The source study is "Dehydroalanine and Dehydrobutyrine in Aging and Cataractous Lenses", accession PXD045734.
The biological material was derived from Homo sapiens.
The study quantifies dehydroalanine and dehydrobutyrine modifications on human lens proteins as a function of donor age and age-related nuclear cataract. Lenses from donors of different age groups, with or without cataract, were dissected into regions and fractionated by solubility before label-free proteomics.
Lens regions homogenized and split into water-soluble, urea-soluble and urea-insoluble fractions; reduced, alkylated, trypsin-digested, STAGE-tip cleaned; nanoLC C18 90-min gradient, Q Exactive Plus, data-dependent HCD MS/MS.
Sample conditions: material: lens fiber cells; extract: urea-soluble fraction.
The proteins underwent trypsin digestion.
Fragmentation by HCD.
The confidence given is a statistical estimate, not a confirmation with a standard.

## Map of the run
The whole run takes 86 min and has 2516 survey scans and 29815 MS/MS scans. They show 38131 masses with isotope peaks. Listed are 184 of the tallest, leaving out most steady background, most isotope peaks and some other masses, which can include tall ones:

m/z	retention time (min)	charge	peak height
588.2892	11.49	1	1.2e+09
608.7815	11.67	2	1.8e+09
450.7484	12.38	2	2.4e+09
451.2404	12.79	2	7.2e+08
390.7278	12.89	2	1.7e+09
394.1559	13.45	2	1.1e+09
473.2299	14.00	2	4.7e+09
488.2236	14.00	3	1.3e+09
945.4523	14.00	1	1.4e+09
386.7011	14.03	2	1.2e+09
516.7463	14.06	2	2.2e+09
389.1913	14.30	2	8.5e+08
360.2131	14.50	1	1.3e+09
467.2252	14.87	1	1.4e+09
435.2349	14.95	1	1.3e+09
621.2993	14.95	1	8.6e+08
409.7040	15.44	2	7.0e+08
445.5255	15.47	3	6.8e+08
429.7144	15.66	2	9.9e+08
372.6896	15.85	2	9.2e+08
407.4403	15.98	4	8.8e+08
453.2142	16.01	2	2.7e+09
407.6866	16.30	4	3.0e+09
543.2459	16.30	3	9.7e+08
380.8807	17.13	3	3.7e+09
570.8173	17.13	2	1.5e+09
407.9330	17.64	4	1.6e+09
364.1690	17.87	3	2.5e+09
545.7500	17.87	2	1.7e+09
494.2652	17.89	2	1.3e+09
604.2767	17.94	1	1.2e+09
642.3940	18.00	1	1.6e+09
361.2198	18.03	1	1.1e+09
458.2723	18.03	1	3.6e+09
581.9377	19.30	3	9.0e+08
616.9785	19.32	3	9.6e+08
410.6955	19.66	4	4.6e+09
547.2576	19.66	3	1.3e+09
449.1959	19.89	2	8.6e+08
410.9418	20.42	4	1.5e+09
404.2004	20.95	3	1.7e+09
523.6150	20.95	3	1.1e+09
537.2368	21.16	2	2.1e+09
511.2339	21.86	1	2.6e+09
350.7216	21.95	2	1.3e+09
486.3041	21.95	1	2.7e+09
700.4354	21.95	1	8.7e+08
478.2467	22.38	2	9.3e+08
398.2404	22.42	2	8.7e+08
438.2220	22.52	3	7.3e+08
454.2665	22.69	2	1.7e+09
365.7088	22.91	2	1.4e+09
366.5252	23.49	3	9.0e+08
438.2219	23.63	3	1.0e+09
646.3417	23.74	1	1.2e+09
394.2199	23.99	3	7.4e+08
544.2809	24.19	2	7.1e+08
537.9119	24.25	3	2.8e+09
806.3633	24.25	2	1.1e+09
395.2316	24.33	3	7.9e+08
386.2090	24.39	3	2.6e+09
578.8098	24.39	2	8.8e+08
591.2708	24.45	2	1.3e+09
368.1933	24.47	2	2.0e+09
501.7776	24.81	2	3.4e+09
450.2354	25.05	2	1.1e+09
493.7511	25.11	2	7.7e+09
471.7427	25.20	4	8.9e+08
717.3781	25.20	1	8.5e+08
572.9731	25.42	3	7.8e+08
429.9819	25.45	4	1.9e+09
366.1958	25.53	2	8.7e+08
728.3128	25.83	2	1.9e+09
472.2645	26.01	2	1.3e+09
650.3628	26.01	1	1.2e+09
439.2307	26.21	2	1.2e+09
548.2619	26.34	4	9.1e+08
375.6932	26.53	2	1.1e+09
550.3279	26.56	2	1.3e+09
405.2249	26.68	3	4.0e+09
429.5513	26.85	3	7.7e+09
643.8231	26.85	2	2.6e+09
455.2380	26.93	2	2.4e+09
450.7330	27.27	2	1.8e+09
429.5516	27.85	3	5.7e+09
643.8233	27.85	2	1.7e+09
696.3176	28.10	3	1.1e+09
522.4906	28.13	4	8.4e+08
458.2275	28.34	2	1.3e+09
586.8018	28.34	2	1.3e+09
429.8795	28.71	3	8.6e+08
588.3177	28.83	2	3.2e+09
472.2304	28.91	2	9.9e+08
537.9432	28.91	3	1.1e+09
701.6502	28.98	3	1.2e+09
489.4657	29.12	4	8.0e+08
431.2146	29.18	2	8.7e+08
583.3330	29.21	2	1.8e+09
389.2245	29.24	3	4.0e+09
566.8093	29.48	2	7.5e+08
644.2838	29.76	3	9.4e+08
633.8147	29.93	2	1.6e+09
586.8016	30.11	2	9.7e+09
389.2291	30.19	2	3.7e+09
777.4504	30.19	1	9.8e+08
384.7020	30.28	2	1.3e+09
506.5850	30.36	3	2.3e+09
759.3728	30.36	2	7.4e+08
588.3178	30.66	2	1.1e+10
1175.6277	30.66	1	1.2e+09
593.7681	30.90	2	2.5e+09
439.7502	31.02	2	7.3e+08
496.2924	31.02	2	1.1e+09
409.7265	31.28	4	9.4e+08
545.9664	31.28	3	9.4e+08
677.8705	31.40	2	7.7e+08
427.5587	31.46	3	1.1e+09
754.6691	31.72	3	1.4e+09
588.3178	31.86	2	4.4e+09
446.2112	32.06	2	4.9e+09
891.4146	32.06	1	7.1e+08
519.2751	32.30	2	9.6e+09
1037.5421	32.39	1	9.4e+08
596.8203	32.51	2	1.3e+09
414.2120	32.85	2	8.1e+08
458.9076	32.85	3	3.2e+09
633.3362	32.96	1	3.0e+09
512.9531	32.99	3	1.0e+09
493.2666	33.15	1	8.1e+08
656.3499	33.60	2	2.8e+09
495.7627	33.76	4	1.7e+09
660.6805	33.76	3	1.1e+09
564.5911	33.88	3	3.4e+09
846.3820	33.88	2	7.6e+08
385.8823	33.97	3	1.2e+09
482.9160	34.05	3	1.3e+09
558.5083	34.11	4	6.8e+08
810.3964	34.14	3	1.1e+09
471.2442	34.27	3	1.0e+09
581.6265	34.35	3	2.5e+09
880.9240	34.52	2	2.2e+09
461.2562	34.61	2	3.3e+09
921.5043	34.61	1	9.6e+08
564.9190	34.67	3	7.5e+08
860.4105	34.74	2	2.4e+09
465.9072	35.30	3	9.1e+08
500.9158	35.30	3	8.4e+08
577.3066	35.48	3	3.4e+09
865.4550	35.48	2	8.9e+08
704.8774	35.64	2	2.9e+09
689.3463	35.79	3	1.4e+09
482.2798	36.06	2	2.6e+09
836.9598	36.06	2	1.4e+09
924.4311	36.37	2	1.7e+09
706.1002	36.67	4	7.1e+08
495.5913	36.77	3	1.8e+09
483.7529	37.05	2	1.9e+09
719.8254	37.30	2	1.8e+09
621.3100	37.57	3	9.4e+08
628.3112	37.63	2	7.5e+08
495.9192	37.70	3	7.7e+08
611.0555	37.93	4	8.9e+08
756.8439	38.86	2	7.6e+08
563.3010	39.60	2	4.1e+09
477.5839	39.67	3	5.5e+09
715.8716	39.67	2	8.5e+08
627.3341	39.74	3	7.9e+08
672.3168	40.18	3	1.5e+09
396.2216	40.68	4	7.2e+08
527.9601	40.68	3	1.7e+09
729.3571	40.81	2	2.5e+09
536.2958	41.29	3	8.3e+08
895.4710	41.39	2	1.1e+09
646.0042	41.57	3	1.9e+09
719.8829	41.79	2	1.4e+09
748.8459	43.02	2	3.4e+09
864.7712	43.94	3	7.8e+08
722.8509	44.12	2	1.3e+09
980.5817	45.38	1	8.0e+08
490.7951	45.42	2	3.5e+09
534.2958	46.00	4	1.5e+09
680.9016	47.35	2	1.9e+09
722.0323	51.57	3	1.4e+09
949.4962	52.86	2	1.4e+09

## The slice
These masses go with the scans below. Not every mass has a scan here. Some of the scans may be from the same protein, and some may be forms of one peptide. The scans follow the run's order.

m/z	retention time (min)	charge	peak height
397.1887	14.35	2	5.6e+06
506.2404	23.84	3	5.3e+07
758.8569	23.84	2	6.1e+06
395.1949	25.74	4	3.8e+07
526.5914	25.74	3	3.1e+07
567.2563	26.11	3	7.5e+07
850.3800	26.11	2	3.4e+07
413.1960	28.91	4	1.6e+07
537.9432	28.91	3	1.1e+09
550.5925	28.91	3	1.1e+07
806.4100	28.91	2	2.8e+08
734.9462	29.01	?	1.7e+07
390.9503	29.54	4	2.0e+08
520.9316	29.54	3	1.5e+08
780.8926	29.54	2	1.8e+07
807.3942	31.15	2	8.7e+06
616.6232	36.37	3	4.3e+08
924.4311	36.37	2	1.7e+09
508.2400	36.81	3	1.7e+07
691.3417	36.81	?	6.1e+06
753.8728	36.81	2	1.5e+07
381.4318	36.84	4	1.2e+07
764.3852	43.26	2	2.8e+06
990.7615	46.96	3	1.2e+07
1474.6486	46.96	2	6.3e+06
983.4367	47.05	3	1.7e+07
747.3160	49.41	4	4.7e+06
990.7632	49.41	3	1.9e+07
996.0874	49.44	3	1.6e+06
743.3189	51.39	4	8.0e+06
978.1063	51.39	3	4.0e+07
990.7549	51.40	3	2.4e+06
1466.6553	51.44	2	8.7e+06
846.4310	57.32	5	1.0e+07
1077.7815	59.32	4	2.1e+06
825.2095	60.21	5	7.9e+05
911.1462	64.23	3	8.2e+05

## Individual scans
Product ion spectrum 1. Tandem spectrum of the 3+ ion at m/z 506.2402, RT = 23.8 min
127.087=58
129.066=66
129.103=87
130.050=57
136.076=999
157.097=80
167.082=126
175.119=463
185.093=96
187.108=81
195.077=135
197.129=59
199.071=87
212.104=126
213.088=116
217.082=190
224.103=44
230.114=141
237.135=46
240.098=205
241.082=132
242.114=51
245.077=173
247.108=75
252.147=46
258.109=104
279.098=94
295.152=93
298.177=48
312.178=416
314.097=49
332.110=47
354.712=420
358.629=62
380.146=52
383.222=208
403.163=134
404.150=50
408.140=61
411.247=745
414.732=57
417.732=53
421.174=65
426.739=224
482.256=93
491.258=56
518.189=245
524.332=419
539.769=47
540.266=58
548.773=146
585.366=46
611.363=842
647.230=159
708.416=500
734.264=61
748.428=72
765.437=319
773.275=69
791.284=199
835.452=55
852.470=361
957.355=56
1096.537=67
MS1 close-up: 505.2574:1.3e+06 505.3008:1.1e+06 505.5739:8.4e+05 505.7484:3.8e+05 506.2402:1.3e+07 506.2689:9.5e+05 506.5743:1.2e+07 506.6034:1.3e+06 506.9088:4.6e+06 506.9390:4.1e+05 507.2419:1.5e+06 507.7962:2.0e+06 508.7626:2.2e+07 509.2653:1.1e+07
What it could be:
- QEYDESGPSIVHR, probability 0.99
Source protein: Actin, cytoplasmic 2 (ACTG1, P63261) (or a close relative)
Assigned peaks: Y immonium 136.076, int PS-CO 157.097, int PS-H2O 167.082, y1+ 175.119, int PS 185.093, int ES-H2O 199.071, int ES 217.082, int SGP-H2O 224.103, a2+ 230.114, int VH 237.135, b2-H2O+ 240.098, b2-NH3+ 241.082, int SGP 242.114, int DE 245.077, b2+ 258.109, int YD 279.098, y2-NH3+ 295.152, int PSI 298.177, y2+ 312.178, int DES-H2O 314.097, int DES 332.110, y6++ 354.712, y7++ 383.222, b3-H2O+ 403.163, b3-NH3+ 404.150, int EYD 408.140, y3+ 411.247, y8-H2O++ 417.732, b3+ 421.174, y8++ 426.739, y9-H2O++ 482.256, y9++ 491.258, b4-H2O+ 518.189, y4+ 524.332, y10-H2O++ 539.769, y10-NH3++ 540.266, y10++ 548.773, y5+ 611.363, b5-H2O+ 647.230, y6+ 708.416, b6-H2O+ 734.264, y7+ 765.437, b7-H2O+ 791.284, y8+ 852.470, y10+ 1096.537

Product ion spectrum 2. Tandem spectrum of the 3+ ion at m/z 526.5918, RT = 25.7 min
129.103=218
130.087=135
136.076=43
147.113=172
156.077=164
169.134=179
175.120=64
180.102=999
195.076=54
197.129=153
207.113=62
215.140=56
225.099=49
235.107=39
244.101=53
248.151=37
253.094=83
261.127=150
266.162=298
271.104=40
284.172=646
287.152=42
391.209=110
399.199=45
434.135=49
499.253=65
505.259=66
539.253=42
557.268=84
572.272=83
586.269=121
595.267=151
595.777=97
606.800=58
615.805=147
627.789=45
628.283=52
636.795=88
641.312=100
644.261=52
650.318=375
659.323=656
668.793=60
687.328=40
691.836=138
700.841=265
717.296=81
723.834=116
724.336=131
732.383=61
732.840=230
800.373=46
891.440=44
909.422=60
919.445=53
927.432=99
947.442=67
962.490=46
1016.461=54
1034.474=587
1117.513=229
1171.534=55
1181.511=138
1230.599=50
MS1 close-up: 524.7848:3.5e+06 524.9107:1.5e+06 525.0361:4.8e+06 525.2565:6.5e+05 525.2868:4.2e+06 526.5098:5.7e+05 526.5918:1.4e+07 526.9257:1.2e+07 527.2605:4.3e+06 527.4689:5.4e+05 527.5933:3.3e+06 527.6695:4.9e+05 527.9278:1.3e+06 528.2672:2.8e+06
What it could be:
- LM[Oxidation]SFRPIC[Carbamidomethyl]SAN[Deamidated]HK, probability 0.99
Source protein: Beta-crystallin A3 (CRYBA1, P05813)
Assigned peaks: y1-H2O+ 129.103, y1-NH3+ 130.087, y1+ 147.113, b2-CH4SO+ 197.129, b2+ 261.127, y2-H2O+ 266.162, y2+ 284.172, int SFR 391.209, y3+ 399.199, int C[Carbamidomethyl]SAN[Deamidated] 434.135, prec-CH4SO+++ 505.259, y5-H2O+ 539.253, y5+ 557.268, y10-H2O++ 606.800, y10++ 615.805, y11-H2O++ 650.318, y11++ 659.323, y12-CH4SO++ 700.841, y6+ 717.296, y12-H2O++ 723.834, y12-H2O++ 13C 724.336, y12++ 732.840, y8-H2O+ 909.422, y8+ 927.432, y10+ 1230.599

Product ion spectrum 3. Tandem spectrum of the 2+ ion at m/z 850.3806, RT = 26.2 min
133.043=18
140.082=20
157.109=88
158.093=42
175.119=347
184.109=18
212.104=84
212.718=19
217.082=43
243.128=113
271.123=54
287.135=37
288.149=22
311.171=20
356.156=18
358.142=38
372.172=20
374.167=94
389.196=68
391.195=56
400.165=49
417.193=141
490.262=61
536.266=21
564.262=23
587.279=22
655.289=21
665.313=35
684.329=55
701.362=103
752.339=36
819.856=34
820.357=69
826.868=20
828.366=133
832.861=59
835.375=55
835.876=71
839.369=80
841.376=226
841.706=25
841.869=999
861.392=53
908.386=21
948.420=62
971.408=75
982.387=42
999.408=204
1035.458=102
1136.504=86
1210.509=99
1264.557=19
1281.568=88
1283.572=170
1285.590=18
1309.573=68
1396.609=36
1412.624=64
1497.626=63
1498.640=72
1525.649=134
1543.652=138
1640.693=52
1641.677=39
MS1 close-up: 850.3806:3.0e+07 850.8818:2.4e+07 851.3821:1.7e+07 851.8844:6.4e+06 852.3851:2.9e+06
What it could be:
- RMEFTSSC[Carbamidomethyl]PNVSER, probability 0.99
Source protein: Beta-crystallin A3 (CRYBA1, P05813)
Assigned peaks: C(cam) immonium 133.043, y1-H2O+ 157.109, y1-NH3+ 158.093, y1+ 175.119, int PN-CO 184.109, int PN 212.104, int SE 217.082, b2-NH3+ 271.123, y2-NH3+ 287.135, b2+ 288.149, int PNV 311.171, y3-NH3+ 374.167, a3+ 389.196, y3+ 391.195, b3-NH3+ 400.165, b3+ 417.193, y4+ 490.262, a4+ 536.266, b4+ 564.262, y5-NH3+ 587.279, b11++ 655.289, b5+ 665.313, y6-NH3+ 684.329, y6+ 701.362, b6+ 752.339, b7+ 839.369, prec-H2O++ 841.376, prec-NH3++ 841.869, y7+ 861.392, y8+ 948.420, a8+ 971.408, b8-NH3+ 982.387, b8+ 999.408, y9+ 1035.458, y10+ 1136.504, b10+ 1210.509, y11+ 1283.572, b11+ 1309.573, b12+ 1396.609, y12+ 1412.624, b13+ 1525.649, y13+ 1543.652

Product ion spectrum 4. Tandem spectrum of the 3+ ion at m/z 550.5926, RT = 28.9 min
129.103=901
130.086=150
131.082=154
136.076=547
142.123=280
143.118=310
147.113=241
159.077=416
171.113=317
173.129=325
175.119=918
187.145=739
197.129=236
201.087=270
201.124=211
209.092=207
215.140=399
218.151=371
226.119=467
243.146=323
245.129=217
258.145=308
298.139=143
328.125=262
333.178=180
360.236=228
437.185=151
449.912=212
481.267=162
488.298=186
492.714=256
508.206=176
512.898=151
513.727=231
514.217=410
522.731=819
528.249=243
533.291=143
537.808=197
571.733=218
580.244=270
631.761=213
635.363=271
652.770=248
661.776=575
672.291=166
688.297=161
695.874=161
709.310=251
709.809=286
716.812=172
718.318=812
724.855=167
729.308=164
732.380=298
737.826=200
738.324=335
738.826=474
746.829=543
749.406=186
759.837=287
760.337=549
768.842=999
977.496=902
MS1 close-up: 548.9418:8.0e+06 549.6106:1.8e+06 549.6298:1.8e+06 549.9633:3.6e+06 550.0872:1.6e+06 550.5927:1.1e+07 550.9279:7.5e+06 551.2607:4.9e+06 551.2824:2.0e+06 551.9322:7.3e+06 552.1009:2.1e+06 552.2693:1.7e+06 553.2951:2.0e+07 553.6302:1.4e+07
What it could be:
- ITIYDQENFQGKR + a calcium ion in place of two protons (+37.947 Da) (site open), probability 0.90
Source protein: Beta-crystallin A3 (CRYBA1, P05813)
Assigned peaks: Y immonium 136.076, y1+ 175.119, a2+ 187.145, b2-H2O+ 197.129, b2+ 215.140, y3+ 360.236, y4+ 488.298, y12+++ 512.898, y8-H2O++ 513.727, y8-NH3++ 514.217, y8++ 522.731, y9-NH3++ 571.733, y9++ 580.244, y5+ 635.363, y10-H2O++ 652.770, y10++ 661.776, y11-H2O++ 709.310, y11-NH3++ 709.809, y11++ 718.318, y6-NH3+ 732.380, b12++ 738.324, b12++ 13C 738.826, y6+ 749.406, y12-H2O++ 759.837, y12++ 768.842

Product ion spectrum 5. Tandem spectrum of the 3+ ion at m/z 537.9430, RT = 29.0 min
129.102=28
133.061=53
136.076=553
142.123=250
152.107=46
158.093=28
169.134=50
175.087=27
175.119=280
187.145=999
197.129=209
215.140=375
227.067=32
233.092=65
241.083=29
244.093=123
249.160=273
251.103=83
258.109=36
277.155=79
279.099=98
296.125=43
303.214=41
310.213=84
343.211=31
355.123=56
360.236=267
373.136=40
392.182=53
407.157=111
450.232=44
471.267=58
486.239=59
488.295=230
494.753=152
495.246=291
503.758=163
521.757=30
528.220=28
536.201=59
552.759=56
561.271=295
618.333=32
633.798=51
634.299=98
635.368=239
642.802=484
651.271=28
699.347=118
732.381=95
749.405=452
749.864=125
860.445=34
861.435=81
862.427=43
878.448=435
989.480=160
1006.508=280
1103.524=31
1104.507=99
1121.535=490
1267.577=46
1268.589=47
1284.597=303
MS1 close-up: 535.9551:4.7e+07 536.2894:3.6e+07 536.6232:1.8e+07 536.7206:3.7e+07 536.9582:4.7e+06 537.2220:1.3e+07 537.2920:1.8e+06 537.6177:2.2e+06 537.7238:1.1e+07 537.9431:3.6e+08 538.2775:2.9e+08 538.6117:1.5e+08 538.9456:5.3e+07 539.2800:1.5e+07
Compared with scan 4, this peptide measures about 37.95 Da lighter. Shared peaks include that scan's b2+, y1+, y3+, y4+, y5+ and y6+. Moved by the same mass, divided by the ion's charge: scan 4's y8++ to 503.758, y9++ to 561.271, y10++ to 642.802, y11++ to 699.347, y12++ to 749.864.
What it could be:
- ITIYDQENFQGKR, probability 0.99
Source protein: Beta-crystallin A3 (CRYBA1, P05813)
Assigned peaks: Y immonium 136.076, y1-NH3+ 158.093, y1+ 175.119, a2+ 187.145, b2-H2O+ 197.129, b2+ 215.140, int DQ 244.093, int IY-CO 249.160, int YD-CO 251.103, int QE 258.109, int IY 277.155, int YD 279.099, y2+ 303.214, b3-H2O+ 310.213, y3-NH3+ 343.211, int DQE-H2O 355.123, y3+ 360.236, int DQE 373.136, int IYD 392.182, int YDQ 407.157, y4-NH3+ 471.267, y4+ 488.295, y8-H2O++ 494.753, y8-NH3++ 495.246, y8++ 503.758, int YDQE 536.201, y9-NH3++ 552.759, y9++ 561.271, y5-NH3+ 618.333, y10-H2O++ 633.798, y5+ 635.368, y10++ 642.802, y11++ 699.347, y6-NH3+ 732.381, y6+ 749.405, y12++ 749.864, y7-H2O+ 860.445, y7+ 878.448, y8-NH3+ 989.480, y8+ 1006.508, y9-H2O+ 1103.524, y9-NH3+ 1104.507, y9+ 1121.535, y10-NH3+ 1267.577, y10-NH3+ 13C 1268.589, y10+ 1284.597

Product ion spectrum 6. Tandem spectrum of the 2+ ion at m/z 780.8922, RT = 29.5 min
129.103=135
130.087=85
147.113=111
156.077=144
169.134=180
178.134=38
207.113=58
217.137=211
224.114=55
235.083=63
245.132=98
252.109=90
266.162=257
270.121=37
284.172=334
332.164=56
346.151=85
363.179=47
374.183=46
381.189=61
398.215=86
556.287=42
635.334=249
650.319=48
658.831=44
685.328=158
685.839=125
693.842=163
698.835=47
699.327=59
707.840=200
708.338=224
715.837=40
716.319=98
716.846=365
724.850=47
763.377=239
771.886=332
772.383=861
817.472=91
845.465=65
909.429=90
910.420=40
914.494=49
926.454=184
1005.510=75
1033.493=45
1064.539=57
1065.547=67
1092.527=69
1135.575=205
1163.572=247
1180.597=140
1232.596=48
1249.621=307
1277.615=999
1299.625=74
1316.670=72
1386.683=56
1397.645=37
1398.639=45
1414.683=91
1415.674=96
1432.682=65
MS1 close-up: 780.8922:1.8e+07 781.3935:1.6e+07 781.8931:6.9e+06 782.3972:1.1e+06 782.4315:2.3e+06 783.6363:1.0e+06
What it could be:
- LMSFRPIC[Carbamidomethyl]SANHK, probability 0.99
Source protein: Beta-crystallin A3 (CRYBA1, P05813)
Assigned peaks: y1-H2O+ 129.103, y1-NH3+ 130.087, y1+ 147.113, a2+ 217.137, int NH-CO 224.114, b2+ 245.132, int NH 252.109, y2-H2O+ 266.162, y2+ 284.172, b3+ 332.164, y3-NH3+ 381.189, y3+ 398.215, y5+ 556.287, b5+ 635.334, y11-NH3++ 650.319, y11++ 658.831, b12-H2O++ 698.835, b12-NH3++ 699.327, b12++ 707.840, b12++ 13C 708.338, y12-NH3++ 715.837, y6+ 716.319, prec-H2O++ 771.886, prec-NH3++ 772.383, a7+ 817.472, b7+ 845.465, y8-NH3+ 909.429, y8+ 926.454, b8+ 1005.510, y9-H2O+ 1064.539, y9-H2O+ 13C 1065.547, b9+ 1092.527, a10+ 1135.575, b10+ 1163.572, a11+ 1249.621, b11+ 1277.615, y11-NH3+ 1299.625, a12+ 1386.683, b12-NH3+ 1397.645, b12-NH3+ 13C 1398.639, b12+ 1414.683

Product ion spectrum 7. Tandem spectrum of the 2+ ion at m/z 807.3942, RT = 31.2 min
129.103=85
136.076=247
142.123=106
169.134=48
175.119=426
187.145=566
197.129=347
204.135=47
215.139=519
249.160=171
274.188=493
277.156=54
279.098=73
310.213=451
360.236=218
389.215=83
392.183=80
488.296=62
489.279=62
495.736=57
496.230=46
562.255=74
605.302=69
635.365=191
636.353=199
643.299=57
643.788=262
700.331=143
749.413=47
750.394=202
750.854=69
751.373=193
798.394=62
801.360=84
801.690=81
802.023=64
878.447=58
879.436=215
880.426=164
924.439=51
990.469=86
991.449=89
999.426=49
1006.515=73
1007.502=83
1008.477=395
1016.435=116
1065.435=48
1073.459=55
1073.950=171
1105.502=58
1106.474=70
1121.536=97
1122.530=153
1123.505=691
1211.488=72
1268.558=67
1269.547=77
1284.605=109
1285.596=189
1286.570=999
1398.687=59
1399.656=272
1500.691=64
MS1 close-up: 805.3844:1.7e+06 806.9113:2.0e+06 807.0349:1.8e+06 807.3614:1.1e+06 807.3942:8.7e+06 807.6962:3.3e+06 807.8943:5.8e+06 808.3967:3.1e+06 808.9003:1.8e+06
What it could be:
- ITIYDQ[Deamidated]EN[Deamidated]FQGKR, probability 0.45
- ITIYDQEN[Deamidated]FQ[Deamidated]GKR, probability 0.35
- ITIYDQ[Deamidated]ENFQ[Deamidated]GKR, probability 0.15
Localization is not certain.
Source protein: Beta-crystallin A3 (CRYBA1, P05813)
Assigned peaks for the first candidate: Y immonium 136.076, y1+ 175.119, a2+ 187.145, b2-H2O+ 197.129, b2+ 215.139, int IY-CO 249.160, int IY 277.156, int YD 279.098, b3-H2O+ 310.213, y3+ 360.236, int IYD 392.183, y4+ 488.296, y8-H2O++ 495.736, y8-NH3++ 496.230, y9++ 562.255, y5+ 635.365, y10++ 643.788, y11++ 700.331, y6+ 750.394, y12++ 750.854, prec-H2O++ 798.394, y7+ 879.436, y8-H2O+ 990.469, y8-NH3+ 991.449, y8+ 1008.477, y9-H2O+ 1105.502, y9-NH3+ 1106.474, y9+ 1123.505, y10-H2O+ 1268.558, y10-NH3+ 1269.547, y10+ 1286.570, y11+ 1399.656, y12+ 1500.691

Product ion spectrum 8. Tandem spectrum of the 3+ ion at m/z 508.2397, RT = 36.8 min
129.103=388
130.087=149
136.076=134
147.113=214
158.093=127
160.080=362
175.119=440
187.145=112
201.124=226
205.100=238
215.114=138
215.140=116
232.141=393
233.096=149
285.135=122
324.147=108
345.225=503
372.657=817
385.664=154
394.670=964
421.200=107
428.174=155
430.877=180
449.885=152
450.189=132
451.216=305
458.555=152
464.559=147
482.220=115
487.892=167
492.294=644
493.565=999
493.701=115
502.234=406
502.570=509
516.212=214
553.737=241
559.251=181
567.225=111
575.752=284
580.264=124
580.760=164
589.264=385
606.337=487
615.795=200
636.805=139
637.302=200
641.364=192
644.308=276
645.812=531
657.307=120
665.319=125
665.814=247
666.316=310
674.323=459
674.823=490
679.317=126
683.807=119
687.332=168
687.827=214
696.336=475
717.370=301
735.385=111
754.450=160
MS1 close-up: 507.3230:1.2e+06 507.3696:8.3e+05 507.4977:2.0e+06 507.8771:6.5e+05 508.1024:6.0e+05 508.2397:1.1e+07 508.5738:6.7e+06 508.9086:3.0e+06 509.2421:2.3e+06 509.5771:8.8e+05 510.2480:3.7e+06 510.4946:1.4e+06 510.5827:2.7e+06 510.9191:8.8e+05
What it could be:
- MTIFEKENFIGR with a calcium ion in place of two protons (+37.947 Da); the site is not settled, probability 0.90
Source protein: Beta-crystallin A3 (CRYBA1, P05813)
Assigned peaks: y1-NH3+ 158.093, y1+ 175.119, int TI-CO 187.145, a2+ 205.100, y2-NH3+ 215.114, int TI 215.140, y2+ 232.141, b2+ 233.096, y3+ 345.225, b6-H2O++ 385.664, b6++ 394.670, y10+++ 430.877, b7-H2O++ 450.189, y11+++ 464.559, y4+ 492.294, prec-H2O+++ 502.234, prec-NH3+++ 502.570, b8++ 516.212, y9-H2O++ 580.264, y9-NH3++ 580.760, y5+ 606.337, y10-H2O++ 636.805, y10-NH3++ 637.302, y10++ 645.812, y11-H2O++ 687.332, y11-NH3++ 687.827, y11++ 696.336, y6-H2O+ 717.370, y6+ 735.385

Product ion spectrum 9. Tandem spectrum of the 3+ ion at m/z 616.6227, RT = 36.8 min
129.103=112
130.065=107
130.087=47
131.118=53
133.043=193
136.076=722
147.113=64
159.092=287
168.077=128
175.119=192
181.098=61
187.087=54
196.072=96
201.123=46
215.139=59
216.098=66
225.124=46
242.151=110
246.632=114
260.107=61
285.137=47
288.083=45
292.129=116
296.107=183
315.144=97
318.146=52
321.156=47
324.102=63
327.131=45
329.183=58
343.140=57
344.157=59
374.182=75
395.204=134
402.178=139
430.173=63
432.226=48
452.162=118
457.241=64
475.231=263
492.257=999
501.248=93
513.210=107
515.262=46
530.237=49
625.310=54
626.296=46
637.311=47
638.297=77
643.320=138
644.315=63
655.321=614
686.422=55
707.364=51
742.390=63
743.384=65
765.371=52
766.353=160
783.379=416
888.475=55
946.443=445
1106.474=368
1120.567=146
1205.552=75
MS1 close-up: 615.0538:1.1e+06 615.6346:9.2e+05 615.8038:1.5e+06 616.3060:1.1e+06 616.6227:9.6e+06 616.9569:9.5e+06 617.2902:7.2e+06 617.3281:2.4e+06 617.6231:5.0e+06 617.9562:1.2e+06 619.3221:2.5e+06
What it could be:
- IQSGAWVC[Carbamidomethyl]YQYPGYR, probability 0.99
Source protein: Beta-crystallin A3 (CRYBA1, P05813)
Assigned peaks: C(cam) immonium 133.043, Y immonium 136.076, W immonium 159.092, y1+ 175.119, int QS 216.098, b2-NH3+ 225.124, b2+ 242.151, y4++ 246.632, int VC[Carbamidomethyl] 260.107, int YQ 292.129, int C[Carbamidomethyl]Y-CO 296.107, int GAW 315.144, int YPG 318.146, y2-NH3+ 321.156, int C[Carbamidomethyl]Y 324.102, b3+ 329.183, int QSGA 344.157, y3+ 395.204, int SGAW 402.178, int C[Carbamidomethyl]YQ 452.162, b5+ 457.241, y4-NH3+ 475.231, y4+ 492.257, b6-H2O+ 625.310, b6-NH3+ 626.296, y5-NH3+ 638.297, b6+ 643.320, y5+ 655.321, b7+ 742.390, y6-NH3+ 766.353, y6+ 783.379, y7+ 946.443, y8+ 1106.474, y9+ 1205.552

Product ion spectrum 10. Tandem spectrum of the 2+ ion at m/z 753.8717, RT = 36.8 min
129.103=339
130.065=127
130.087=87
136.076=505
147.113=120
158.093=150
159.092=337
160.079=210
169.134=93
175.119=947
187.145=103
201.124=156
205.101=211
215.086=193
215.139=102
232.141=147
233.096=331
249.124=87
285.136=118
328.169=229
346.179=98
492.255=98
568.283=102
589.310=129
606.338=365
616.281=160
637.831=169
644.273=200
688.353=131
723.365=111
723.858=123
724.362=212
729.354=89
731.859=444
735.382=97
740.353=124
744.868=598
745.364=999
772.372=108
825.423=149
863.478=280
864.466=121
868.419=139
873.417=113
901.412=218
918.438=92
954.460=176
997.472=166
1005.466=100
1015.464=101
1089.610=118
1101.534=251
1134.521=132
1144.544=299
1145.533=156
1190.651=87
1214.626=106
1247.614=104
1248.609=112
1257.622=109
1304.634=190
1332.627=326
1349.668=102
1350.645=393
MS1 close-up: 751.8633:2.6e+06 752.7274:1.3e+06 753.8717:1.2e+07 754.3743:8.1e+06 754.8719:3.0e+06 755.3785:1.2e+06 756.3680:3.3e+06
Relative to scan 8, this peptide measures about 15.97 Da lighter. Recurring here: scan 8's b2+, y1+, y2+, y5+ and y6+. Shifted by that mass, divided by the ion's charge: scan 8's y10++ to 637.831, y11++ to 688.353.
What it could be:
- MTIFEKENFIGR plus a sodium ion in place of a proton (+21.982 Da), site not determined, probability 0.90
Source protein: Beta-crystallin A3 (CRYBA1, P05813)
Assigned peaks: y1-NH3+ 158.093, y1+ 175.119, int TI-CO 187.145, a2+ 205.101, b2-H2O+ 215.086, int TI 215.139, y2+ 232.141, b2+ 233.096, b3-H2O+ 328.169, b3+ 346.179, y5-NH3+ 589.310, y5+ 606.338, a5+ 616.281, y10++ 637.831, b5+ 644.273, y11++ 688.353, y6+ 735.382, prec-H2O++ 744.868, prec-NH3++ 745.364, b6+ 772.372, y7+ 863.478, a7+ 873.417, b7+ 901.412, y8-NH3+ 997.472, b8+ 1015.464, y9-NH3+ 1144.544, y10-NH3+ 1257.622, a11+ 1304.634, b11+ 1332.627

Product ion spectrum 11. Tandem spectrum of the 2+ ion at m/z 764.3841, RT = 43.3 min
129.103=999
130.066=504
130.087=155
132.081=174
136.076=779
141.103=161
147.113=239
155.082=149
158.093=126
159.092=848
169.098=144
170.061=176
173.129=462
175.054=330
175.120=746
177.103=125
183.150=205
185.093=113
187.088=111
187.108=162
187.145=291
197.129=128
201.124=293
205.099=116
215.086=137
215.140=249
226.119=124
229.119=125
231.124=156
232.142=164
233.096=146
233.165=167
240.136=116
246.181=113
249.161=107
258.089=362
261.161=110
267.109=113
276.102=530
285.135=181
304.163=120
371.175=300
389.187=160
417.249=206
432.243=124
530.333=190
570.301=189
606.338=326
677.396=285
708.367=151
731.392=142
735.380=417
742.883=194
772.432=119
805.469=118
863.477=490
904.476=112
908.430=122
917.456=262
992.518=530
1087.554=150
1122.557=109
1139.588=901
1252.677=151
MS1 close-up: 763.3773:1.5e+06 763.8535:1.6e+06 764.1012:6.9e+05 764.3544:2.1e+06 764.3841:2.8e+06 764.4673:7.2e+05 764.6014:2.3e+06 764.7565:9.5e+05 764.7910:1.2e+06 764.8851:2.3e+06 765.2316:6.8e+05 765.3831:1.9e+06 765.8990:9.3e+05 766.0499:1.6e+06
Against scan 8, this peptide measures about 5.06 Da heavier. The peaks in common include that scan's y1+, y2+, y5+ and y6+.
What it could be:
- [Carbamyl]-MTIFEKENFIGR, probability 0.85
Source protein: Beta-crystallin A3 (CRYBA1, P05813)
Assigned peaks: y1-NH3+ 158.093, b1+ 175.054, y1+ 175.120, y2+ 232.142, b2-H2O+ 258.089, b2+ 276.102, b3-H2O+ 371.175, b3+ 389.187, y7++ 432.243, y9++ 570.301, y5+ 606.338, y6+ 735.380, y7+ 863.477, y8+ 992.518, y9-NH3+ 1122.557, y9+ 1139.588, y10+ 1252.677

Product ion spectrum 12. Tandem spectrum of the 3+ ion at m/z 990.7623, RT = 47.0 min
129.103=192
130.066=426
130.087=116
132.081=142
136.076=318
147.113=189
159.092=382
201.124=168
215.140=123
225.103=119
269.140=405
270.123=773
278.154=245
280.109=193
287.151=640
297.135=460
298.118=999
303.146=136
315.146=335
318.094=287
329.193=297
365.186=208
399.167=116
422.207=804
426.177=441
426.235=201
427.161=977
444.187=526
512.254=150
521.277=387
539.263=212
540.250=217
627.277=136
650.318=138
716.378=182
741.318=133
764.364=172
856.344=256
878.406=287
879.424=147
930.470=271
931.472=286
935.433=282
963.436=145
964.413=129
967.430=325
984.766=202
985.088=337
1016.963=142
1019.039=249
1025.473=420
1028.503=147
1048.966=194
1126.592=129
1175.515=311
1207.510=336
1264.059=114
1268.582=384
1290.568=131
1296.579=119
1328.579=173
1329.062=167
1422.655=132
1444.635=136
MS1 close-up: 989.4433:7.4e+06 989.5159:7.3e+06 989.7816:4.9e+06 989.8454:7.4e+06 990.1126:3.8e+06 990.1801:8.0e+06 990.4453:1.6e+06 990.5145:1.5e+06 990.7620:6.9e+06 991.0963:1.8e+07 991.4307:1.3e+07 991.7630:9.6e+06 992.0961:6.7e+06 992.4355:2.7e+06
What it could be: not identified

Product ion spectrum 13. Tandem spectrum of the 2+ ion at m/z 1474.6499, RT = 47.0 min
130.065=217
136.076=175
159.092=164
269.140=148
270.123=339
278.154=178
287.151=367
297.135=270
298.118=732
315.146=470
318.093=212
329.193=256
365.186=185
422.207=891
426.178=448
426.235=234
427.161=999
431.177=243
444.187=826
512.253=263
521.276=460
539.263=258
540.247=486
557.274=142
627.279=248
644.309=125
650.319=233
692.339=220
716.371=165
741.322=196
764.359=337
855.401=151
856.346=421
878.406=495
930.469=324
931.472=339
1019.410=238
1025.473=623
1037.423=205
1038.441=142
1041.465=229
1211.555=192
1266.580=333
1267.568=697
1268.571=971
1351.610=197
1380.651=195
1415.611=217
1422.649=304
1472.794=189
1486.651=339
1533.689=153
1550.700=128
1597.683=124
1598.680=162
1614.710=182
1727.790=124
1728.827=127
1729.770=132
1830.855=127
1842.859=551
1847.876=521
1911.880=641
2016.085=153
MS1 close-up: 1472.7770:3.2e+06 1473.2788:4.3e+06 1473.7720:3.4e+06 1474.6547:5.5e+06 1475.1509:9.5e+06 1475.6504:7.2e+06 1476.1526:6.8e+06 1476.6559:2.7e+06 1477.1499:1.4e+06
What it could be:
- QWEISDDYPSLQAM[Oxidation]GWFNNEVGSMK, probability 0.99
Source protein: Beta-crystallin A3 (CRYBA1, P05813)
Assigned peaks: Y immonium 136.076, W immonium 159.092, y2+ 278.154, a2+ 287.151, b2-H2O+ 297.135, b2-NH3+ 298.118, b2+ 315.146, int SDD 318.093, y3+ 365.186, y4+ 422.207, b3-H2O+ 426.178, int PSLQ 426.235, b3-NH3+ 427.161, int ISDD 431.177, b3+ 444.187, y5+ 521.276, b4-H2O+ 539.263, b4-NH3+ 540.247, b4+ 557.274, b5-NH3+ 627.279, b5+ 644.309, y6+ 650.319, b6-H2O+ 741.322, y7+ 764.359, y15-H2O++ 855.401, b7-H2O+ 856.346, y8+ 878.406, b8-H2O+ 1019.410, y9+ 1025.473, b8+ 1037.423, y10+ 1211.555, y11+ 1268.571, y12-CH4SO+ 1351.610, y12+ 1415.611, y13-CH4SO+ 1422.649, y13+ 1486.651, b13+ 1533.689, y14-CH4SO+ 1550.700, y14-NH3+ 1597.683, y14-NH3+ 13C 1598.680, y14+ 1614.710, y15+ 1727.790, y17-CH4SO+ 1847.876, y17+ 1911.880

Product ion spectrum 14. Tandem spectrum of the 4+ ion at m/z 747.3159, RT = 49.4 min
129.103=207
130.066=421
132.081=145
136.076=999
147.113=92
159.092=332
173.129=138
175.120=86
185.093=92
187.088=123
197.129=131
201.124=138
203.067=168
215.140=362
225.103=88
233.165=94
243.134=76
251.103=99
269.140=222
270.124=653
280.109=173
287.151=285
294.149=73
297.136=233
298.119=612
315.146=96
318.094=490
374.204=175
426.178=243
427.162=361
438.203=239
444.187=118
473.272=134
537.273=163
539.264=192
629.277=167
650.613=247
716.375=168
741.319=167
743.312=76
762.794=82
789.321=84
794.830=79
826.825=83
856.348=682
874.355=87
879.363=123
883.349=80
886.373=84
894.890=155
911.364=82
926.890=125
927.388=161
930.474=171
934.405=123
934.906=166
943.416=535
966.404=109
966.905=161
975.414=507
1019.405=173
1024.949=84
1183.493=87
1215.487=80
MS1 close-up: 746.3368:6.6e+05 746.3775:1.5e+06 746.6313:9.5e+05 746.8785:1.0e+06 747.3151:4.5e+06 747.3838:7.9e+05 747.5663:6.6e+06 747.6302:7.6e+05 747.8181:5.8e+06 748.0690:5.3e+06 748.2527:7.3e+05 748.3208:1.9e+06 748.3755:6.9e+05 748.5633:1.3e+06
What it could be:
- QWEISDDYPSLQAMGWFNNEVGSM[Oxidation]K with a calcium ion in place of two protons (+37.947 Da) (unlocalised), probability 0.90
Source protein: Beta-crystallin A3 (CRYBA1, P05813)
Assigned peaks: y1-H2O+ 129.103, Y immonium 136.076, y1+ 147.113, W immonium 159.092, int IS-CO 173.129, int PS 185.093, int IS 201.124, int SD 203.067, int EI-CO 215.140, int EI 243.134, y5++ 269.140, a2+ 287.151, y2+ 294.149, b2-H2O+ 297.136, b2-NH3+ 298.119, b2+ 315.146, int SDD 318.094, y4-CH4SO+ 374.204, b3-H2O+ 426.178, b3-NH3+ 427.162, y4+ 438.203, b3+ 444.187, y5-CH4SO+ 473.272, y5+ 537.273, b4-H2O+ 539.264, b6-H2O+ 741.319, y13++ 762.794, y14-CH4SO++ 794.830, y14++ 826.825, b7-H2O+ 856.348, b7+ 874.355, y16-CH4SO++ 894.890, y16++ 926.890, y16++ 13C 927.388, y17-CH4SO++ 943.416, y17-H2O++ 966.404, y17-NH3++ 966.905, y17++ 975.414, b8-H2O+ 1019.405, y21-CH4SO++ 1183.493, y21++ 1215.487

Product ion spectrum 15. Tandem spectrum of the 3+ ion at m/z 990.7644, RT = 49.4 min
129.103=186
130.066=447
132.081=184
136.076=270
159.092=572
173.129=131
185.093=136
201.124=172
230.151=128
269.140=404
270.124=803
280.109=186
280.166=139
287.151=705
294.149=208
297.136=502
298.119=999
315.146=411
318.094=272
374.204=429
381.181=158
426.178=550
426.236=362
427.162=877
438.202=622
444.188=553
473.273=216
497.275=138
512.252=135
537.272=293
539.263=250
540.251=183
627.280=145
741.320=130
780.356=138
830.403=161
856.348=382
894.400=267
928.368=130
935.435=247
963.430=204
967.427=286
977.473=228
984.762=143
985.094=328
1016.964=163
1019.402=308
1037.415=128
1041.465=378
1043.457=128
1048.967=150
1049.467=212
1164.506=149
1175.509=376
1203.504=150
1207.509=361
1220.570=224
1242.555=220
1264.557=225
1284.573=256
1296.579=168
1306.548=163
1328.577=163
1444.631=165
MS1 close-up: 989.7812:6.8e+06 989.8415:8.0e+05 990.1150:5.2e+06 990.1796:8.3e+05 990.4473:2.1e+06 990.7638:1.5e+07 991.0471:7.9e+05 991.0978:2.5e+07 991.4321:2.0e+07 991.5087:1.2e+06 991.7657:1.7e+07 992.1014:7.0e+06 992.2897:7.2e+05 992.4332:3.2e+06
What it could be: none found

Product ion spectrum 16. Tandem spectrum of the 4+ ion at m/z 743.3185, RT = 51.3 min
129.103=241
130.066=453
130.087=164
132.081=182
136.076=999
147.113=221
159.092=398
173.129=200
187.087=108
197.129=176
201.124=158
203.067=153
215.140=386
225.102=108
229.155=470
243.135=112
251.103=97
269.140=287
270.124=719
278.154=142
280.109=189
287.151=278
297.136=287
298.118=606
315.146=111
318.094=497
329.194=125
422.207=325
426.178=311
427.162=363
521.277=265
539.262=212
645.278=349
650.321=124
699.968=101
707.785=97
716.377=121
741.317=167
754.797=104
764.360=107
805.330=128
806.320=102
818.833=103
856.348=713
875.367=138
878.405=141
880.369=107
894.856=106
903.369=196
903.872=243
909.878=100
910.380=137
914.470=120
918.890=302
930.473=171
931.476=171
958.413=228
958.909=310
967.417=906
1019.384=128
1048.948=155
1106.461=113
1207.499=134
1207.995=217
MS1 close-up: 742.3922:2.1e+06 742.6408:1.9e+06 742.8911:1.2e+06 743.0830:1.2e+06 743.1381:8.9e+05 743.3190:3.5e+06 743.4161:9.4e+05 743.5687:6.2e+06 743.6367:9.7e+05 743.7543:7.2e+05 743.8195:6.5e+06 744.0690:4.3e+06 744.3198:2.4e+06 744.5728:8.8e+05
What it could be: no peptide assigned

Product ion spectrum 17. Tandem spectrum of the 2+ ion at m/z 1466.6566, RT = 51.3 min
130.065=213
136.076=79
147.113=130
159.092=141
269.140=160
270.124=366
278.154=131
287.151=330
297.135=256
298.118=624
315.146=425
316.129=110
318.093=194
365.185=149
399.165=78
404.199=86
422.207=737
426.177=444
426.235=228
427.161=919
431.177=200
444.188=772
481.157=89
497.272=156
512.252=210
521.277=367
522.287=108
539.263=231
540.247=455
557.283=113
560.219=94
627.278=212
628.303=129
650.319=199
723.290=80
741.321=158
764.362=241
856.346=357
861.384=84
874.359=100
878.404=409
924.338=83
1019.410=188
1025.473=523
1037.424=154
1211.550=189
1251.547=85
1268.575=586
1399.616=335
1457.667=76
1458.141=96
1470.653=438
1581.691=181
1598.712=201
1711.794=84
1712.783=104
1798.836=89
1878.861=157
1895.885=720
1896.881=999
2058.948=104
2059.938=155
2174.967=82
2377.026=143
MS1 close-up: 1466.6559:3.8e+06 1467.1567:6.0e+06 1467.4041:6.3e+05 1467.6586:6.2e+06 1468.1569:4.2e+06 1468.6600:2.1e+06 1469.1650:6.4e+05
Compared with scan 13, this peptide measures about 15.99 Da lighter. The peaks in common include scan 13's y4+, y5+, y6+, y7+, y8+, y9+, y10+ and y11+. Moved by the same mass: scan 13's y12+ to 1399.616, y13+ to 1470.653, y14+ to 1598.712, y15+ to 1711.794, y17+ to 1895.885.
What it could be:
- QWEISDDYPSLQAMGWFNNEVGSMK, probability 0.99
Source protein: Beta-crystallin A3 (CRYBA1, P05813)
Assigned peaks: Y immonium 136.076, y1+ 147.113, W immonium 159.092, y2+ 278.154, a2+ 287.151, b2-H2O+ 297.135, b2-NH3+ 298.118, b2+ 315.146, int WE 316.129, int SDD 318.093, y3+ 365.185, y4-H2O+ 404.199, y4+ 422.207, b3-H2O+ 426.177, int PSLQ 426.235, b3-NH3+ 427.161, int ISDD 431.177, b3+ 444.188, int SDDY 481.157, int PSLQA 497.272, y5+ 521.277, b4-H2O+ 539.263, b4-NH3+ 540.247, b5-NH3+ 627.278, y6+ 650.319, b6-H2O+ 741.321, y7+ 764.362, b7-H2O+ 856.346, y8-NH3+ 861.384, b7+ 874.359, y8+ 878.404, b8-H2O+ 1019.410, y9+ 1025.473, b8+ 1037.424, y10+ 1211.550, y11-NH3+ 1251.547, y11+ 1268.575, y12+ 1399.616, prec-NH3++ 1458.141, y13+ 1470.653, y14-NH3+ 1581.691, y14+ 1598.712, y15+ 1711.794, y15+ 13C 1712.783, y16+ 1798.836, y17-NH3+ 1878.861, y17+ 1895.885, y17+ 13C 1896.881, y18+ 2058.948, y18+ 13C 2059.938

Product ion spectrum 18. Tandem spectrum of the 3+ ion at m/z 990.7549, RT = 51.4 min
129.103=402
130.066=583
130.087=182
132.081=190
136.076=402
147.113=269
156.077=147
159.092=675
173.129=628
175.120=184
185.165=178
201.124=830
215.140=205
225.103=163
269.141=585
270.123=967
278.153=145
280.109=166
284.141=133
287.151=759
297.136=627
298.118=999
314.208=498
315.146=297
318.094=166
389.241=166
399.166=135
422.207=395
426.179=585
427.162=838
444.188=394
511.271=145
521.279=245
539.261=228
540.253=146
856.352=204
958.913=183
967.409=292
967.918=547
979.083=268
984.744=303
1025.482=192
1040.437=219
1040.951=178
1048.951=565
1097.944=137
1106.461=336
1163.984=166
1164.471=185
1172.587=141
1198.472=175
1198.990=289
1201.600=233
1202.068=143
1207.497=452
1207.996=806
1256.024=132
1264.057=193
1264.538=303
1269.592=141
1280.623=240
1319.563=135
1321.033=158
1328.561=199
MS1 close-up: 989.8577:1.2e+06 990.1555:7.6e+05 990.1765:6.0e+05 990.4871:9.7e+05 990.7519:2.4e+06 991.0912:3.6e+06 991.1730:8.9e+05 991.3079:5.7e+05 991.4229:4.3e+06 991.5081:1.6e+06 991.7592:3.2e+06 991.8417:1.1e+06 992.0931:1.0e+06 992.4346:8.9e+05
What it could be: unassigned

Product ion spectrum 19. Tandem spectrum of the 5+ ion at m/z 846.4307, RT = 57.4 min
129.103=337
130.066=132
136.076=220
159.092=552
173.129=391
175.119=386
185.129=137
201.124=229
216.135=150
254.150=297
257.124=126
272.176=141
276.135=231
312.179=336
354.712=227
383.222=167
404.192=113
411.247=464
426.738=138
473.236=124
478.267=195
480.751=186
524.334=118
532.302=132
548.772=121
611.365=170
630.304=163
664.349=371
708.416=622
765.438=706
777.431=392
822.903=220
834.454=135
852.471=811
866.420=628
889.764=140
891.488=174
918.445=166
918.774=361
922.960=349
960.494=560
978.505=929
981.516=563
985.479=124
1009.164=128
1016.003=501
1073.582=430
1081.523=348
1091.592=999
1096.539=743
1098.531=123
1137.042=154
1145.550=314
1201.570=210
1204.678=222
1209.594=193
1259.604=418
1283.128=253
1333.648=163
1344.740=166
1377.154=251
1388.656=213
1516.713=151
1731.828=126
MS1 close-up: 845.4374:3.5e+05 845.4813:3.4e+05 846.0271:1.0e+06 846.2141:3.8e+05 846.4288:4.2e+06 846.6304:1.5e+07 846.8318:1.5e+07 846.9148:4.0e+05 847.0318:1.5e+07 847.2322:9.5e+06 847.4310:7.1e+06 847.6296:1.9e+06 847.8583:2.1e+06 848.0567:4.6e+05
Relative to scan 1, this peptide measures about 2711.42 Da heavier. Recurring here: that scan's y6+, y6++, y7+, y7++, y8+, y8++, y10+ and y10++.
What it could be:
- KYSVWIGGSILASLSTFQQMWISKQEYDESGPSIVHR, probability 0.99
Source protein: Actin, cytoplasmic 2 (ACTG1, P63261) (or a close relative)
Assigned peaks: Y immonium 136.076, W immonium 159.092, int SI-CO 173.129, y1+ 175.119, int LA 185.129, int SI 201.124, int SK 216.135, int QQ 257.124, int FQ 276.135, y2+ 312.179, y6++ 354.712, y7++ 383.222, int FQQ 404.192, y3+ 411.247, y8++ 426.738, int SKQE 473.236, b4+ 478.267, b9-H2O++ 480.751, y4+ 524.334, y10++ 548.772, y5+ 611.365, y11++ 630.304, b5+ 664.349, y6+ 708.416, y7+ 765.438, b6+ 777.431, y14++ 822.903, b7+ 834.454, y8+ 852.471, y15++ 866.420, y23+++ 918.445, y23+++ 13C 918.774, y16++ 922.960, b9-H2O+ 960.494, b9+ 978.505, y9+ 981.516, y17++ 1016.003, b10-H2O+ 1073.582, y18++ 1081.523, b10+ 1091.592, y10+ 1096.539, y19-NH3++ 1137.042, y19++ 1145.550, b11+ 1204.678, y20++ 1209.594, y11+ 1259.604, y21++ 1283.128, y22++ 1333.648, b13-H2O+ 1344.740, y23++ 1377.154, y12+ 1388.656, y13+ 1516.713, y15+ 1731.828

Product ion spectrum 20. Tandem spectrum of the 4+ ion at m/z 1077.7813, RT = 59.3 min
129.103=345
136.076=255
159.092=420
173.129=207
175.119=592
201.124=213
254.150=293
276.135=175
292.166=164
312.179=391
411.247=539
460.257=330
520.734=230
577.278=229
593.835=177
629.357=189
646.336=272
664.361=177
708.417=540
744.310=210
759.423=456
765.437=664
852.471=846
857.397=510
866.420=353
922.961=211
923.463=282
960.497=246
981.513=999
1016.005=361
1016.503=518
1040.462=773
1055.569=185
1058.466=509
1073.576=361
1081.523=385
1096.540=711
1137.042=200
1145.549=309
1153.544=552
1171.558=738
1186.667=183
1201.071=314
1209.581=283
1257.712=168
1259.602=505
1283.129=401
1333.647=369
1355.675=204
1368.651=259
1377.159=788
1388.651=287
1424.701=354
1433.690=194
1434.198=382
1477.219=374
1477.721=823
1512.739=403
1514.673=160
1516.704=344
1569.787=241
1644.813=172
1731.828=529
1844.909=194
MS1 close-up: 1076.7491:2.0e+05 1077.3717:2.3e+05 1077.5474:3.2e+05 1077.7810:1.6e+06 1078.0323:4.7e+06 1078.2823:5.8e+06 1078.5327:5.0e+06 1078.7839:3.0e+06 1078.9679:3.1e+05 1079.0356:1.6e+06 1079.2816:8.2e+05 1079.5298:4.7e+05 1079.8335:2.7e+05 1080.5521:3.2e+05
Compared with scan 19, the neutral mass is about 79.98 Da heavier. Shared peaks include scan 19's y15++, y16++, y17++, y18++, y19++, y20++, y22++ and y23++. Moved by the same mass: that scan's b6+ to 857.397, b9+ to 1058.466, b10+ to 1171.558.
What it could be:
- KYS[Phospho]VWIGGSILASLSTFQQMWISKQEYDESGPSIVHR, probability 0.98
Source protein: Actin, cytoplasmic 2 (ACTG1, P63261) (or a close relative)
Assigned peaks: Y immonium 136.076, W immonium 159.092, int SI-CO 173.129, y1+ 175.119, int SI 201.124, int FQ 276.135, b2+ 292.166, y2+ 312.179, y3+ 411.247, b4-H3PO4+ 460.257, b9-H2O++ 520.734, b10-H2O++ 577.278, b11-H3PO4++ 593.835, b12-H3PO4++ 629.357, b5-H3PO4+ 646.336, y6+ 708.417, b5+ 744.310, b6-H3PO4+ 759.423, y7+ 765.437, y8+ 852.471, b6+ 857.397, y15++ 866.420, y16++ 922.961, y16++ 13C 923.463, b9-H3PO4+ 960.497, y9+ 981.513, y17++ 1016.005, y17++ 13C 1016.503, b9-H2O+ 1040.462, b9+ 1058.466, b10-H3PO4+ 1073.576, y18++ 1081.523, y10+ 1096.540, y19-NH3++ 1137.042, y19++ 1145.549, b10-H2O+ 1153.544, b10+ 1171.558, b11-H3PO4+ 1186.667, y20-NH3++ 1201.071, y20++ 1209.581, b12-H3PO4+ 1257.712, y11+ 1259.602, y22++ 1333.647, b12+ 1355.675, y23-NH3++ 1368.651, y23++ 1377.159, y12+ 1388.651, b13-H2O+ 1424.701, y24++ 1433.690, y24++ 13C 1434.198, y25++ 1477.219, y25++ 13C 1477.721, y26++ 1512.739, y13+ 1516.704, y14+ 1644.813, y15+ 1731.828, y16+ 1844.909

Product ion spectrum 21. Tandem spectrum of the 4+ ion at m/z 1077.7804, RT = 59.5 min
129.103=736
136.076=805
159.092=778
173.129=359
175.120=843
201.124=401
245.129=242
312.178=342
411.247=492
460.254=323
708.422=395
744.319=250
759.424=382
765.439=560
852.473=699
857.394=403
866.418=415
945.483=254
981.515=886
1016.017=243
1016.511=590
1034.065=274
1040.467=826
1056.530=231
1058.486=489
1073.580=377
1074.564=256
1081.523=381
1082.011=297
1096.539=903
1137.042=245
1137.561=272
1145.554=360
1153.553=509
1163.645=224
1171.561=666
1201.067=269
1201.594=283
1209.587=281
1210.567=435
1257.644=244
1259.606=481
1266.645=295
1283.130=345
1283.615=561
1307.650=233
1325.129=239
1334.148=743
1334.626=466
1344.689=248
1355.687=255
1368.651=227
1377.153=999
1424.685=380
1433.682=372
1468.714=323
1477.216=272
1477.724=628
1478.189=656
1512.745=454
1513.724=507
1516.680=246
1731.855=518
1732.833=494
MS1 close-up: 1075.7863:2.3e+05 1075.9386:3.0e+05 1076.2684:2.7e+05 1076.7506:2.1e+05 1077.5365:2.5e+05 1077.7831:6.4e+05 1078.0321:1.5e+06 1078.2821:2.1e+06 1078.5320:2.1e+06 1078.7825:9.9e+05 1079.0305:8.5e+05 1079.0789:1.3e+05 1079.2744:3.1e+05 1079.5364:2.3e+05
Same precursor as scan 20 and at about the same time. Shared peaks include scan 20's y17++, y18++, y19++, y20++, y23++, y24++, y25++ and y26++.
What it could be:
- KYS[Phospho]VWIGGSILASLSTFQQMWISKQEYDESGPSIVHR, probability 0.95
Source protein: Actin, cytoplasmic 2 (ACTG1, P63261) (or a close relative)
Assigned peaks: Y immonium 136.076, W immonium 159.092, int SI-CO 173.129, y1+ 175.120, int SI 201.124, y2+ 312.178, y3+ 411.247, b4-H3PO4+ 460.254, y6+ 708.422, b5+ 744.319, b6-H3PO4+ 759.424, y7+ 765.439, y8+ 852.473, b6+ 857.394, y15++ 866.418, y9+ 981.515, y17++ 1016.017, b9-H2O+ 1040.467, b9+ 1058.486, b10-H3PO4+ 1073.580, y18++ 1081.523, y10+ 1096.539, y19-NH3++ 1137.042, y19++ 1145.554, b10-H2O+ 1153.553, b10+ 1171.561, y20-NH3++ 1201.067, y20++ 1209.587, y11+ 1259.606, b11-H2O+ 1266.645, y21++ 1283.130, y22-NH3++ 1325.129, b12+ 1355.687, y23-NH3++ 1368.651, y23++ 1377.153, b13-H2O+ 1424.685, y24++ 1433.682, y25-NH3++ 1468.714, y25++ 1477.216, y25++ 13C 1477.724, y26++ 1512.745, y13+ 1516.680, y15+ 1731.855

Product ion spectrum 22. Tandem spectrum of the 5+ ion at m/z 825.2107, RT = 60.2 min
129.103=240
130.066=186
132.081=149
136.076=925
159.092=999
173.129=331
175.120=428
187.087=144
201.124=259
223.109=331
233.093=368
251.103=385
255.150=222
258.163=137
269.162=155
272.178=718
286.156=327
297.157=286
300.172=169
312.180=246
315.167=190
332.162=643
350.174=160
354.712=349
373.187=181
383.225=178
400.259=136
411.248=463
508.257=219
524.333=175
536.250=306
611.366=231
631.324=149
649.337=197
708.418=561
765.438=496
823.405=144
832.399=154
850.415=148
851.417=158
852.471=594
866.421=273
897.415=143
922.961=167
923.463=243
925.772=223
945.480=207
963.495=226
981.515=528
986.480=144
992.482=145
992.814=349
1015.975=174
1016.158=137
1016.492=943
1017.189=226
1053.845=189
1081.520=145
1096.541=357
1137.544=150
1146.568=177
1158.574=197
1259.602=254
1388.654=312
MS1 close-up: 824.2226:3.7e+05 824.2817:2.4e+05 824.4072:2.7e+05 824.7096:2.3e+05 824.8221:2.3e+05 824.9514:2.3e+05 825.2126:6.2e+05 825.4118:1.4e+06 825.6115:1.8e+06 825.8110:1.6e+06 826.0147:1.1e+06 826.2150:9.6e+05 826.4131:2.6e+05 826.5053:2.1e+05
What it could be: unidentified

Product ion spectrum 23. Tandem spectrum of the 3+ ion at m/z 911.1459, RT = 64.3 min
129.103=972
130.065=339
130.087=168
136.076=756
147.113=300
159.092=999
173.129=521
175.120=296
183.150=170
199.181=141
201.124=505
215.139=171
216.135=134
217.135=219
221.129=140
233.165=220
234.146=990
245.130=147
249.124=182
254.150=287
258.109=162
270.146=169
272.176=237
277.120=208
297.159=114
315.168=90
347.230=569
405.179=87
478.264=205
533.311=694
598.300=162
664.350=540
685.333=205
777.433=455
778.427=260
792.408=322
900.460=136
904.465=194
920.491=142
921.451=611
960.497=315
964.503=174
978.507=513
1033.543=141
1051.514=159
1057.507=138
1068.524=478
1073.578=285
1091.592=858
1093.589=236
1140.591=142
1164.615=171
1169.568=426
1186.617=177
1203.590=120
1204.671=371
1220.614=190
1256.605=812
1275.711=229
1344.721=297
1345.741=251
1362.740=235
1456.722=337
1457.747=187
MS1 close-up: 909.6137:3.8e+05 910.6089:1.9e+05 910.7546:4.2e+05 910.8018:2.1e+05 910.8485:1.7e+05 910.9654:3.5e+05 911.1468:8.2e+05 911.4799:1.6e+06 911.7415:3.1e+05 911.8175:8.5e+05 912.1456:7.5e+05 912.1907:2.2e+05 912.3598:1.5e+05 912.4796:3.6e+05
Relative to scan 19, the neutral mass is about 1496.70 Da lighter. Shared peaks include scan 19's b4+, b5+, b6+, b9+, b10+ and b11+.
What it could be:
- KYSVWIGGSILASLSTFQ[Deamidated]QMWISK, probability 0.95
Source protein: Actin, cytoplasmic 2 (ACTG1, P63261) (or a close relative)
Assigned peaks: y1-H2O+ 129.103, y1-NH3+ 130.087, Y immonium 136.076, y1+ 147.113, W immonium 159.092, int SI-CO 173.129, int SI 201.124, y2-H2O+ 216.135, int TF-CO 221.129, y2+ 234.146, int TF 249.124, int Q[Deamidated]Q 258.109, int FQ[Deamidated] 277.120, int IGGS 315.168, y3+ 347.230, int FQ[Deamidated]Q 405.179, b4+ 478.264, y4+ 533.311, b5+ 664.350, b6+ 777.433, y6+ 792.408, y7+ 921.451, b9-H2O+ 960.497, b9+ 978.507, y8+ 1068.524, b10-H2O+ 1073.578, b10+ 1091.592, y9+ 1169.568, b11+ 1204.671, y10+ 1256.605, b12+ 1275.711, b13-H2O+ 1344.721, b13+ 1362.740, y12+ 1456.722

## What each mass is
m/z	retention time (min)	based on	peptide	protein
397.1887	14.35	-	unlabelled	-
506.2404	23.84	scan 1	QEYDESGPSIVHR	ACTG1 (or a close relative)
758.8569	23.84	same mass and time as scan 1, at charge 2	QEYDESGPSIVHR	ACTG1 (or a close relative)
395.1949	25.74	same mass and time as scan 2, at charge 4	LM[Oxidation]SFRPIC[Carbamidomethyl]SAN[Deamidated]HK	CRYBA1
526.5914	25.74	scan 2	LM[Oxidation]SFRPIC[Carbamidomethyl]SAN[Deamidated]HK	CRYBA1
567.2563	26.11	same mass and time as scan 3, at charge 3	RMEFTSSC[Carbamidomethyl]PNVSER	CRYBA1
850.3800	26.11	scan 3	RMEFTSSC[Carbamidomethyl]PNVSER	CRYBA1
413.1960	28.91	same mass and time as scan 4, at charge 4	ITIYDQENFQGKR + a calcium ion in place of two protons (+37.947 Da) (site open)	CRYBA1
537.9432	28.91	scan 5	ITIYDQENFQGKR	CRYBA1
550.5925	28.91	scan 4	ITIYDQENFQGKR + a calcium ion in place of two protons (+37.947 Da) (site open)	CRYBA1
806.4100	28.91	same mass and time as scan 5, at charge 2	ITIYDQENFQGKR	CRYBA1
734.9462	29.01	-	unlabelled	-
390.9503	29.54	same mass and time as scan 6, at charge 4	LMSFRPIC[Carbamidomethyl]SANHK	CRYBA1
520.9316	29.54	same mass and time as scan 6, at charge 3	LMSFRPIC[Carbamidomethyl]SANHK	CRYBA1
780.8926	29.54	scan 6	LMSFRPIC[Carbamidomethyl]SANHK	CRYBA1
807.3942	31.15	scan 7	ITIYDQ[Deamidated]EN[Deamidated]FQGKR (site uncertain)	CRYBA1
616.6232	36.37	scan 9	IQSGAWVC[Carbamidomethyl]YQYPGYR	CRYBA1
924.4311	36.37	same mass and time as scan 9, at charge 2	IQSGAWVC[Carbamidomethyl]YQYPGYR	CRYBA1
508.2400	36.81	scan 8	MTIFEKENFIGR + a calcium ion in place of two protons (+37.947 Da) (site open)	CRYBA1
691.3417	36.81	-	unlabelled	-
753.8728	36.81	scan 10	MTIFEKENFIGR and a sodium ion in place of a proton (+21.982 Da), position not fixed by the fragments	CRYBA1
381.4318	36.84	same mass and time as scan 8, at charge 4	MTIFEKENFIGR with a calcium ion in place of two protons (+37.947 Da) (unlocalised)	CRYBA1
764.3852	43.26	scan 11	[Carbamyl]-MTIFEKENFIGR	CRYBA1
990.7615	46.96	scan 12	unlabelled	-
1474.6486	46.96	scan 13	QWEISDDYPSLQAM[Oxidation]GWFNNEVGSMK	CRYBA1
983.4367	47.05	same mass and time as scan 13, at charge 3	QWEISDDYPSLQAM[Oxidation]GWFNNEVGSMK	CRYBA1
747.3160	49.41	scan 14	QWEISDDYPSLQAMGWFNNEVGSM[Oxidation]K, carrying a calcium ion in place of two protons (+37.947 Da) at an undetermined site	CRYBA1
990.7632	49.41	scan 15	unlabelled	-
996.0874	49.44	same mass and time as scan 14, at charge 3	QWEISDDYPSLQAMGWFNNEVGSM[Oxidation]K + a calcium ion in place of two protons (+37.947 Da) (site open)	CRYBA1
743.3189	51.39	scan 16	unlabelled	-
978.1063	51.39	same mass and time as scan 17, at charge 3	QWEISDDYPSLQAMGWFNNEVGSMK	CRYBA1
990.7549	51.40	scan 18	unlabelled	-
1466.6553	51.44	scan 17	QWEISDDYPSLQAMGWFNNEVGSMK	CRYBA1
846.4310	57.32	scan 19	KYSVWIGGSILASLSTFQQMWISKQEYDESGPSIVHR	ACTG1 (or a close relative)
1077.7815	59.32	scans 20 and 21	KYS[Phospho]VWIGGSILASLSTFQQMWISKQEYDESGPSIVHR	ACTG1 (or a close relative)
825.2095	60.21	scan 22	unlabelled	-
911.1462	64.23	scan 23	KYSVWIGGSILASLSTFQ[Deamidated]QMWISK	ACTG1 (or a close relative)

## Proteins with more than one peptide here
- Scans 1, 19, 20, 21 and 23: 3 peptides of Actin, cytoplasmic 2 (ACTG1, P63261). These scans cover residues 336-372 of its 375 residues. Each could also come from a close relative.
- Scans 2, 3, 4, 5, 6, 7, 8, 9, 10, 11, 13, 14 and 17: 6 peptides of Beta-crystallin A3 (CRYBA1, P05813). These scans cover residues 33-58, 110-122 and 126-177 of its 215 residues.